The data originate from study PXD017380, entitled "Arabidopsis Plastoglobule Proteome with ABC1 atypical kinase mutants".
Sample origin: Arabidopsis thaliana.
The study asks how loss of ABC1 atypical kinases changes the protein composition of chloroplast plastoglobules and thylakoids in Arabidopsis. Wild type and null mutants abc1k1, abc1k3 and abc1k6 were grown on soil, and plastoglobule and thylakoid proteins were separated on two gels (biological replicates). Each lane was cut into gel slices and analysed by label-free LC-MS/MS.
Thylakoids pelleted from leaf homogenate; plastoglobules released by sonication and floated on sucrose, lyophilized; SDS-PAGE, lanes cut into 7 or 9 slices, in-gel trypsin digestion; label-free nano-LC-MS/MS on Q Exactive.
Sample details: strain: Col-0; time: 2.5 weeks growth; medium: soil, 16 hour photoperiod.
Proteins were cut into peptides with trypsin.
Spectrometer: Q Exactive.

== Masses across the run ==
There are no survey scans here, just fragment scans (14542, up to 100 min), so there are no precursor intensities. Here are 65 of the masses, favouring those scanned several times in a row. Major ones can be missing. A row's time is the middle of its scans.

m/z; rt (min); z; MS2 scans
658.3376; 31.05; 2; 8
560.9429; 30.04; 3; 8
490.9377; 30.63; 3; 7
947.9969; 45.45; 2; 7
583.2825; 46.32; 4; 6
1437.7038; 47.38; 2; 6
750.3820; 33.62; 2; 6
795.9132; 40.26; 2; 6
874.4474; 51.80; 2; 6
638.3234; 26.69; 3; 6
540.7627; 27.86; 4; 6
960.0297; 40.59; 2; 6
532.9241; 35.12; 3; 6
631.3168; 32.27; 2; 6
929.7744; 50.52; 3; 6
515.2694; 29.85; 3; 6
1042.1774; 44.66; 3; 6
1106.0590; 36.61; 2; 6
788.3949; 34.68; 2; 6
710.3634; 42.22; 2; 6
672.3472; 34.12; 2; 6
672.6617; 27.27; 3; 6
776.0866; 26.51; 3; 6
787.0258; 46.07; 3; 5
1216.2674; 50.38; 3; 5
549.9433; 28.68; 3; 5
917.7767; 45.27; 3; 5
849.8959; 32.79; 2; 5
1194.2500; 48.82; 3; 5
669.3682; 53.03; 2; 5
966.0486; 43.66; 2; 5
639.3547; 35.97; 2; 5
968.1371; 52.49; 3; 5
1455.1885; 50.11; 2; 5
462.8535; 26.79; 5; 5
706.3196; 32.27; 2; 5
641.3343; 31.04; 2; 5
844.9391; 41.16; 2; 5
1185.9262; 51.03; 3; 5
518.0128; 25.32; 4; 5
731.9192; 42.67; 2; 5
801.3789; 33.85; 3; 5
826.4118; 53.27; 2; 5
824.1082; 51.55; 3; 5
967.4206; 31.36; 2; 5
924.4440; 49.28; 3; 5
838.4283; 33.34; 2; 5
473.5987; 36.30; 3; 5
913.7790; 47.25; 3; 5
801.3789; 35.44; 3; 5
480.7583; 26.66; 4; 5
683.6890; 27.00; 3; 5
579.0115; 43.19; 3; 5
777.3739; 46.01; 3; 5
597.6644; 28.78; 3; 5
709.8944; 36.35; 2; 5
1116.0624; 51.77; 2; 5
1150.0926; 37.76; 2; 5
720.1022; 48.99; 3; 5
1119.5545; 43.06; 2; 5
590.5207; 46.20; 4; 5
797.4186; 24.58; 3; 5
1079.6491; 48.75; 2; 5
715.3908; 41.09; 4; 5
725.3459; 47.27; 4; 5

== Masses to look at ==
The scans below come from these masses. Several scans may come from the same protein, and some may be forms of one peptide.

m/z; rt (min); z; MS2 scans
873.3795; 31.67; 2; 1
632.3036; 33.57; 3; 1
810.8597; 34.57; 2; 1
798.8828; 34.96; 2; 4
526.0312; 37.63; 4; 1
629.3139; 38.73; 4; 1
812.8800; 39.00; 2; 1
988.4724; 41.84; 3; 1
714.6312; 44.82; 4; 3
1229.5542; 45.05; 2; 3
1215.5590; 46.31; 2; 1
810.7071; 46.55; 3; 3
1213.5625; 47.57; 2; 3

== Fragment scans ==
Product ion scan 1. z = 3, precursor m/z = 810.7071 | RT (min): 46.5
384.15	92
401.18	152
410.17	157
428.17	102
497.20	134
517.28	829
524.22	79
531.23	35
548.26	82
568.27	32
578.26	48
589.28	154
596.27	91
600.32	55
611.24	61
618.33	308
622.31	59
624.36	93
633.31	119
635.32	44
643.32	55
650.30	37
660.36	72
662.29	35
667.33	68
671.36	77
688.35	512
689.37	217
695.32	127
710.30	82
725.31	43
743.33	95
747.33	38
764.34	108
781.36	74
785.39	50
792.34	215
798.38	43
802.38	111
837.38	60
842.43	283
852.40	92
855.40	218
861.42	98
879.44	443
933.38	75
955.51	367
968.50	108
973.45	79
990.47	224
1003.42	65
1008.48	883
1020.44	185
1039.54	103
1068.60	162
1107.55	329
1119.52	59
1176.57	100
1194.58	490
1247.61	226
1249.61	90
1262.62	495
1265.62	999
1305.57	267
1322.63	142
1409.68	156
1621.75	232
Fragment ions: y4 (517.28), y5 (618.33), y6 (689.37), y7 (879.44), y8 (1008.48), y9 (1107.55), y10 (1194.58), y11 (1322.63), y12 (1409.68), y14 (1621.75), b3 (401.18), b4 (548.26), b5 (695.32), y5-H2O (600.32), y6-H2O (671.36), y7-H2O (861.42), y8-H2O (990.47), y10-H2O (1176.57), y10-NH3++ (589.28), y14-H2O++ (802.38), b6-NH3 (792.34), b11-H2O (1305.57), a5 (667.33), int. DFFN (524.22)
Candidate: WVDFFNPDSQSVEW(+3.99)ATPWSK, probable, 90%
From: Chlorophyll a-b binding protein, chloroplastic (AN1_LOCUS1714, A0A654EA44)

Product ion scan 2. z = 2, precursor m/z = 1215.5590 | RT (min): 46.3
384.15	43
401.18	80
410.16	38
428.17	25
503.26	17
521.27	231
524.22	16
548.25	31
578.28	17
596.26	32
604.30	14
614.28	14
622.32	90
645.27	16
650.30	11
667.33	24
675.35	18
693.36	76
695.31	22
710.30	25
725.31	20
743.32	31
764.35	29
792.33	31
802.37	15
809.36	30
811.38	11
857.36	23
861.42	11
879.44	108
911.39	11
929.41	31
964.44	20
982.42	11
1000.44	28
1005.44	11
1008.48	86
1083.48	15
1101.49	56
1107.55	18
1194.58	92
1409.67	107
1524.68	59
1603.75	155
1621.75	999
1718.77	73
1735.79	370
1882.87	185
Same neutral mass as scan 1, at another charge and at about the same time. A modification may sit on another residue here, which would move the fragments between the two sites. Recurring here: that scan's b4, b5, y7, y8, y9, y10, y12 and y14.
Fragment ions: y4 (521.27), y5 (622.32), y6 (693.36), y7 (879.44), y8 (1008.48), y9 (1107.55), y10 (1194.58), y12 (1409.67), y13 (1524.68), y14 (1621.75), y14++ (811.38), y15 (1735.79), y16 (1882.87), b3 (401.18), b4 (548.25), b5 (695.31), b6 (809.36), y4-H2O (503.26), y5-H2O (604.30), y6-H2O (675.35), y7-H2O (861.42), y14-H2O (1603.75), y14-H2O++ (802.37), y15-NH3 (1718.77), b6-NH3 (792.33), a5 (667.33), int. DFFN (524.22), int. PDSQSV (614.28)
Candidate: WVDFFNPDSQSVEWATPW(+3.99)SK, probable, 85%
From: Chlorophyll a-b binding protein, chloroplastic (AN1_LOCUS1714, A0A654EA44)

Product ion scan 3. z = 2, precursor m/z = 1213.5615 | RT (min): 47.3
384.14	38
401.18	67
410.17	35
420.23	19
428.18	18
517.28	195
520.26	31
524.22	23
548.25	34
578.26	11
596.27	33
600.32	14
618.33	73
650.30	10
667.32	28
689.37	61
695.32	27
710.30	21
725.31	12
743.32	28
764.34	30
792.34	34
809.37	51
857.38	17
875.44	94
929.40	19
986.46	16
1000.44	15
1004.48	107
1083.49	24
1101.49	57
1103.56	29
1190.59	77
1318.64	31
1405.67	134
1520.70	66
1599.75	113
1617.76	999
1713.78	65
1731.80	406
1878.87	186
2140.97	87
Relative to scan 1, the neutral mass is about 3.99 Da lighter. Recurring here: scan 1's b3, b4, b5, y4, y5 and y6. Shifted by that mass: that scan's y7 to 875.44, y8 to 1004.48, y9 to 1103.56, y10 to 1190.59, y11 to 1318.64.
Fragment ions: y3 (420.23), y4 (517.28), y5 (618.33), y6 (689.37), y7 (875.44), y8 (1004.48), y9 (1103.56), y10 (1190.59), y11 (1318.64), y12 (1405.67), y13 (1520.70), y14 (1617.76), y15 (1731.80), y16 (1878.87), y18 (2140.97), b3 (401.18), b4 (548.25), b5 (695.32), b6 (809.37), y5-H2O (600.32), y14-H2O (1599.75), y15-H2O (1713.78), b6-NH3 (792.34), a4 (520.26), a5 (667.32), int. DFF (410.17), int. PDSQ (428.18), int. DFFN (524.22)
Candidate: WVDFFNPDSQSVEWATPWSK, secure, 99%
From: Chlorophyll a-b binding protein, chloroplastic (AN1_LOCUS1714, A0A654EA44)

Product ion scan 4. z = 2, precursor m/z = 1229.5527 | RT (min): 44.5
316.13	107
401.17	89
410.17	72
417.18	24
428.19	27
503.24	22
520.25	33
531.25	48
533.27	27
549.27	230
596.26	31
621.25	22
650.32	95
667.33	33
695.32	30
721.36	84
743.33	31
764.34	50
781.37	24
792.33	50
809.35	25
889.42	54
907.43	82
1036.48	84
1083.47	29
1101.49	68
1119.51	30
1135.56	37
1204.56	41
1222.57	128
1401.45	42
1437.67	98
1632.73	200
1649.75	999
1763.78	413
Compared with scan 3, the neutral mass is about 31.98 Da heavier. Shared peaks include scan 3's b3 and b5. Shifted by that mass: scan 3's y4 to 549.27, y5 to 650.32, y6 to 721.36, y7 to 907.43, y8 to 1036.48.
Fragment ions: y4 (549.27), y5 (650.32), y6 (721.36), y7 (907.43), y8 (1036.48), y9 (1135.56), y10 (1222.57), y12 (1437.67), y14 (1649.75), y15 (1763.78), b3 (401.17), b5 (695.32), b6 (809.35), y4-H2O (531.25), y7-H2O (889.42), y10-H2O (1204.56), y14-NH3 (1632.73), b6-NH3 (792.33), a5 (667.33), a6 (781.37), int. DFF (410.17)
Candidate: WVDFFNPDSQSVEWATPW(+31.99)SK, probable, 85%
From: Chlorophyll a-b binding protein, chloroplastic (AN1_LOCUS1714, A0A654EA44)

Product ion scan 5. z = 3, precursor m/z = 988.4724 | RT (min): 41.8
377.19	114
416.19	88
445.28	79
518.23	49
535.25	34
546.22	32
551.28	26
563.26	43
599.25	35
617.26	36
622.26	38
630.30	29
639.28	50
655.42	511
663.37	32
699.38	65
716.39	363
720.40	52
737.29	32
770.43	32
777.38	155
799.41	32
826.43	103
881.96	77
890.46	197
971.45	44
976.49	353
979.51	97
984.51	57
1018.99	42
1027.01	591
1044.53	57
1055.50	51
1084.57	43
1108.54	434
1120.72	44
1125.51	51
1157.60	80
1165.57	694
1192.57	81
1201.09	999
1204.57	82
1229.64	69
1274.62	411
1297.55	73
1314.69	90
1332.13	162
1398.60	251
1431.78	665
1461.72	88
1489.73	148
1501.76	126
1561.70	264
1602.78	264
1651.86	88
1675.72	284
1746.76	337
Fragment ions: y5 (445.28), y7 (655.42), y8 (770.43), y14 (1431.78), y14++ (716.39), y16 (1651.86), y16++ (826.43), y17++ (890.46), y19++ (976.49), y20++ (1027.01), y21++ (1108.54), y22++ (1165.57), y23++ (1201.09), y24++ (1274.62), y17-NH3++ (881.96), y23-NH3++ (1192.57), b5-NH3 (546.22), b6-NH3 (617.26)
Candidate: TAENFANYTGDQGYPGGRFFDPLGLAGK, probable, 90%
From: Chlorophyll a-b binding protein, chloroplastic (AN1_LOCUS1714, A0A654EA44)

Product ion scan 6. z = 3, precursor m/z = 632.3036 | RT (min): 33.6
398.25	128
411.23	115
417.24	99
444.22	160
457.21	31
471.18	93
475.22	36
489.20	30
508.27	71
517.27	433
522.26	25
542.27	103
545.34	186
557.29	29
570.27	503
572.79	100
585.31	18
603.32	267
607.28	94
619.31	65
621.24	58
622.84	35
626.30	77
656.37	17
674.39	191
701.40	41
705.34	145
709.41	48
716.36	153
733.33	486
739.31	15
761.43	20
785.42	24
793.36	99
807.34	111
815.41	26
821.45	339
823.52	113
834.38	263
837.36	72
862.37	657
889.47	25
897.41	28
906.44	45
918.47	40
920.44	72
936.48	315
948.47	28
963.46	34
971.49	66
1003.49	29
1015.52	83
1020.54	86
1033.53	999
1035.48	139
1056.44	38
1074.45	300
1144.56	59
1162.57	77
Fragment ions: y3 (417.24), y4 (545.34), y5 (674.39), y6 (821.45), y6++ (411.23), y7 (936.48), y8 (1033.53), y8++ (517.27), y9 (1162.57), b5 (570.27), b6 (733.33), b7 (862.37), b9 (1074.45), y5-H2O (656.37), y7-H2O (918.47), y8-H2O (1015.52), y8-H2O++ (508.27), y9-H2O (1144.56), y9-H2O++ (572.79), b9-H2O (1056.44), a5 (542.27), a6 (705.34), a7 (834.38), precursor-H2O+++ (626.30), int. EPDF (489.20)
Candidate: (+27.99)-NRDGVYEPDFEKLER, favoured, 80%
From: Chlorophyll a-b binding protein, chloroplastic (AN1_LOCUS1714, A0A654EA44), if the peptide is right

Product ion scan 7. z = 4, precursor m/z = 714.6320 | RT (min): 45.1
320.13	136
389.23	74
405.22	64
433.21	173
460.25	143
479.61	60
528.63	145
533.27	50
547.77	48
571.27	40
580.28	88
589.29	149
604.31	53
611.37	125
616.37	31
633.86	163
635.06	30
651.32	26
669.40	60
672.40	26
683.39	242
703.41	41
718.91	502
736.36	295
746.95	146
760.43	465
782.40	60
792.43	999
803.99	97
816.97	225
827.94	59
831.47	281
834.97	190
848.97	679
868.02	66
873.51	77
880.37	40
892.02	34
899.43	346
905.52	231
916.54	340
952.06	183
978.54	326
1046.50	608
Fragment ions: y5 (460.25), y6 (589.29), y7 (736.36), y8 (899.43), y9 (1046.50), b11++ (633.86), b12++ (683.39), b13++ (718.91), b13+++ (479.61), b14++ (792.43), b14+++ (528.63), b15++ (848.97), b16++ (905.52)
Candidate: LAEIKHSRLAM(+15.99)VAM(+15.99)LIFYFEAGQGK, probable, 90%
From: Chlorophyll a-b binding protein, chloroplastic (AN1_LOCUS1714, A0A654EA44)

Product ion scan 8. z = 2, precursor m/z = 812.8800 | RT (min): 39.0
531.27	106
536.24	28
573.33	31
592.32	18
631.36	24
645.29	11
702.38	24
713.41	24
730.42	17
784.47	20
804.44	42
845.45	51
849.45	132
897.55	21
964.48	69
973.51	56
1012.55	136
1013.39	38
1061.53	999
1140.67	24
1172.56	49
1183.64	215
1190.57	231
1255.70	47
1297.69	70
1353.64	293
Fragment ions: y4 (573.33), y5 (702.38), y6 (849.45), y7 (964.48), y8 (1061.53), y8++ (531.27), y9 (1190.57), y10 (1353.64), y9-H2O (1172.56), int. PDFEK(+27.99) (645.29)
Candidate: DGVYEPDFEK(+27.99)LER, probable, 90%
From: Chlorophyll a-b binding protein, chloroplastic (AN1_LOCUS1714, A0A654EA44)

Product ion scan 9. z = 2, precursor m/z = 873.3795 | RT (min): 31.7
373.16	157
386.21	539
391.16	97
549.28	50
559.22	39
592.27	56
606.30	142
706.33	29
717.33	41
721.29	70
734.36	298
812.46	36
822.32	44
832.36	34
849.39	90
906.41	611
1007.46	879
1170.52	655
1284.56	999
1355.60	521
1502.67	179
Fragment ions: y4 (386.21), y5 (549.28), y6 (606.30), y7 (734.36), y8 (849.39), y9 (906.41), y10 (1007.46), y11 (1170.52), y12 (1284.56), y13 (1355.60), y14 (1502.67), b3 (391.16), y7-NH3 (717.33), y8-NH3 (832.36), b5-NH3 (559.22), b6-H2O (721.29)
Candidate: ENFANYTGDQGYPGGR, secure, 99%
From: Chlorophyll a-b binding protein, chloroplastic (AN1_LOCUS1714, A0A654EA44)

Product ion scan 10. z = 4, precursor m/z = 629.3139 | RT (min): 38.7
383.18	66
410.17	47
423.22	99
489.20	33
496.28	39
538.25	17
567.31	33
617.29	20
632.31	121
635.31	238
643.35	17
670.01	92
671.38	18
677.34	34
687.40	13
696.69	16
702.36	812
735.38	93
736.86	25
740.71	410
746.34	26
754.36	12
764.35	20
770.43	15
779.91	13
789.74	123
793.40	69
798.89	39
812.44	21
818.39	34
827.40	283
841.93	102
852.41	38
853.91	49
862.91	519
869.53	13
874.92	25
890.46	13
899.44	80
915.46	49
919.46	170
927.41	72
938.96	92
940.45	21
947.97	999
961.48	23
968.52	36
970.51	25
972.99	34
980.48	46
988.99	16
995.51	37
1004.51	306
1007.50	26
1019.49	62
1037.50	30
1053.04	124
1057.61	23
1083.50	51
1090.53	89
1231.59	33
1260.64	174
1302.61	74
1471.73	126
Fragment ions: y3 (423.22), y4 (538.25), y5 (635.31), y6 (764.35), y7 (927.41), y9 (1083.50), y13++ (798.89), y14++ (827.40), y15++ (862.91), y16++ (919.46), y17++ (947.97), y17+++ (632.31), y18++ (1004.51), y18+++ (670.01), y19++ (1053.04), y19+++ (702.36), y20+++ (740.71), y21+++ (789.74), b3 (410.17), b6 (677.34), b18++ (988.99), y5-H2O (617.29), y6-H2O (746.34), y14-H2O++ (818.39), y15-H2O++ (853.91), y17-H2O++ (938.96), y18-H2O++ (995.51), b14-NH3 (1471.73), b18-NH3++ (980.48), b19-H2O++ (1037.50), int. EPDF (489.20)
Candidate: FFDPLGLAGKNRDGVYEPDFEK, secure, 99%
From: Chlorophyll a-b binding protein, chloroplastic (AN1_LOCUS1714, A0A654EA44)

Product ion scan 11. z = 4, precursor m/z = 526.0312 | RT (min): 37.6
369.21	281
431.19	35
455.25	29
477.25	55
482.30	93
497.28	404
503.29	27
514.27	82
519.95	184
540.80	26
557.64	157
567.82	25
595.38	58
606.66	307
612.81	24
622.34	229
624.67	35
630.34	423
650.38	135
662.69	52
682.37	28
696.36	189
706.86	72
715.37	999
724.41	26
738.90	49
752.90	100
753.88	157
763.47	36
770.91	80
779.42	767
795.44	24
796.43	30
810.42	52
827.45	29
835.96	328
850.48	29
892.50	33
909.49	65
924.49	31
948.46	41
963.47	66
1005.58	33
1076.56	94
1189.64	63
Fragment ions: y5 (595.38), y6 (724.41), y7 (795.44), y8 (924.49), y9++ (540.80), y10++ (622.34), y11++ (715.37), y11+++ (477.25), y12++ (779.42), y12+++ (519.95), y13++ (835.96), y13+++ (557.64), y14++ (909.49), y14+++ (606.66), y14++++ (455.25), y15+++ (630.34), y16+++ (662.69), b4 (431.19), b12++ (753.88), b13++ (810.42), y11-NH3++ (706.86), y12-NH3++ (770.91), y13-NH3++ (827.45)
Candidate: DPAFLKWYREAELIHGR, secure, 99%
From: Chlorophyll a-b binding protein, chloroplastic (AN1_LOCUS1714, A0A654EA44)

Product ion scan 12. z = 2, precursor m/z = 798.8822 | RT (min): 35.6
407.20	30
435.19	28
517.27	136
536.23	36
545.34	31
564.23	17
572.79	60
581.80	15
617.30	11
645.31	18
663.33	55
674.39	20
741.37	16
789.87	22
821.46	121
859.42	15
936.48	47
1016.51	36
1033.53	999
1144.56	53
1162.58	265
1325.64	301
Relative to scan 8, this peptide measures about 28.00 Da lighter. Shifted by that mass: that scan's y4 to 545.34, y5 to 674.39, y6 to 821.46, y7 to 936.48, y8 to 1033.53.
Fragment ions: y4 (545.34), y5 (674.39), y6 (821.46), y7 (936.48), y8 (1033.53), y8++ (517.27), y9 (1162.58), y9++ (581.80), y10 (1325.64), y10++ (663.33), y12++ (741.37), b4 (435.19), b5 (564.23), y8-NH3 (1016.51), y9-H2O (1144.56), y9-H2O++ (572.79), a5 (536.23), precursor-H2O++ (789.87), int. PDFEK (617.30)
Candidate: DGVYEPDFEKLER, secure, 99%
From: Chlorophyll a-b binding protein, chloroplastic (AN1_LOCUS1714, A0A654EA44)

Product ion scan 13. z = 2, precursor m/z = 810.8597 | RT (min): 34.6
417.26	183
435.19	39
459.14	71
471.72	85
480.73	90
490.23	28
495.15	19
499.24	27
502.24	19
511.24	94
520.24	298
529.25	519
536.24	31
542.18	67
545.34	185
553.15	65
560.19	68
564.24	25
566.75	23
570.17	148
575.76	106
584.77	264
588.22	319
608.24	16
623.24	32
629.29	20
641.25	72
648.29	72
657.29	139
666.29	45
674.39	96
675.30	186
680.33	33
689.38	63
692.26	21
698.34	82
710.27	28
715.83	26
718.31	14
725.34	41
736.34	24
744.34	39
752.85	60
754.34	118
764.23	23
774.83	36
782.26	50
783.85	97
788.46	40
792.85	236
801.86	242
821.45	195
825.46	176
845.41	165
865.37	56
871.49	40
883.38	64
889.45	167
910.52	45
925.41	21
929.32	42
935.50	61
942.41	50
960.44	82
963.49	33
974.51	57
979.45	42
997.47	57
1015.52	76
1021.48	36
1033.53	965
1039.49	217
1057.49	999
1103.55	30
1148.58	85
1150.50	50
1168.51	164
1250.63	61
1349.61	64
Compared with scan 12, this peptide measures about 23.95 Da heavier. Shared peaks include that scan's b4, b5, y4, y5 and y6. Shifted by that mass, divided by the ion's charge: scan 12's y7 to 960.44, y8 to 1057.49, y8++ to 529.25, y10 to 1349.61, y10++ to 675.30.
Fragment ions: y4 (545.34), y5 (674.39), y6 (821.45), y7 (960.44), y7++ (480.73), y8 (1057.49), y8++ (529.25), y10 (1349.61), y10++ (675.30), b4 (435.19), b5 (564.24), y7-H2O (942.41), y7-H2O++ (471.72), y8-H2O (1039.49), y8-H2O++ (520.24), y9-H2O (1168.51), y9-H2O++ (584.77), y10-H2O++ (666.29), y11-H2O++ (715.83), y12-H2O++ (744.34), b7-H2O (782.26), b8-H2O (929.32), a5 (536.24), precursor-H2O++ (801.86), int. PD(+23.96)FEK (641.25)
Candidate: DGVYEPDFEKLER with an aluminium ion in place of three protons (+23.958 Da); the site is not settled, probable, 90%
From: Chlorophyll a-b binding protein, chloroplastic (AN1_LOCUS1714, A0A654EA44)

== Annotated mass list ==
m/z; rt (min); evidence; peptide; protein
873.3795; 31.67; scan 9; ENFANYTGDQGYPGGR; Chlorophyll a-b binding protein, chloroplastic (A0A654EA44)
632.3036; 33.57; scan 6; (+27.99)-NRDGVYEPDFEKLER (uncertain); Chlorophyll a-b binding protein, chloroplastic (A0A654EA44), if the peptide is right
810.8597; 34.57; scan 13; DGVYEPDFEKLER + an aluminium ion in place of three protons (+23.958 Da) (site open); Chlorophyll a-b binding protein, chloroplastic (A0A654EA44)
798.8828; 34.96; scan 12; DGVYEPDFEKLER; Chlorophyll a-b binding protein, chloroplastic (A0A654EA44)
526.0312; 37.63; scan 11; DPAFLKWYREAELIHGR; Chlorophyll a-b binding protein, chloroplastic (A0A654EA44)
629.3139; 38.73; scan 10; FFDPLGLAGKNRDGVYEPDFEK; Chlorophyll a-b binding protein, chloroplastic (A0A654EA44)
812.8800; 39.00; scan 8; DGVYEPDFEK(+27.99)LER; Chlorophyll a-b binding protein, chloroplastic (A0A654EA44)
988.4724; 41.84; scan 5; TAENFANYTGDQGYPGGRFFDPLGLAGK; Chlorophyll a-b binding protein, chloroplastic (A0A654EA44)
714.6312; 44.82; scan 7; LAEIKHSRLAM(+15.99)VAM(+15.99)LIFYFEAGQGK; Chlorophyll a-b binding protein, chloroplastic (A0A654EA44)
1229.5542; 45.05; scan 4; WVDFFNPDSQSVEWATPW(+31.99)SK; Chlorophyll a-b binding protein, chloroplastic (A0A654EA44)
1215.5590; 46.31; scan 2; WVDFFNPDSQSVEWATPW(+3.99)SK; Chlorophyll a-b binding protein, chloroplastic (A0A654EA44)
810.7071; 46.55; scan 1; WVDFFNPDSQSVEW(+3.99)ATPWSK; Chlorophyll a-b binding protein, chloroplastic (A0A654EA44)
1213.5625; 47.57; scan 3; WVDFFNPDSQSVEWATPWSK; Chlorophyll a-b binding protein, chloroplastic (A0A654EA44)

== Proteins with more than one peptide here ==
- Scans 1, 2, 3, 4, 5, 7, 8, 9, 10, 11, 12 and 13: 7 peptides of Chlorophyll a-b binding protein, chloroplastic (AN1_LOCUS1714, A0A654EA44). These scans cover residues 91-107, 161-223 and 226-250 of its 258 residues. Scan 6 may belong here too.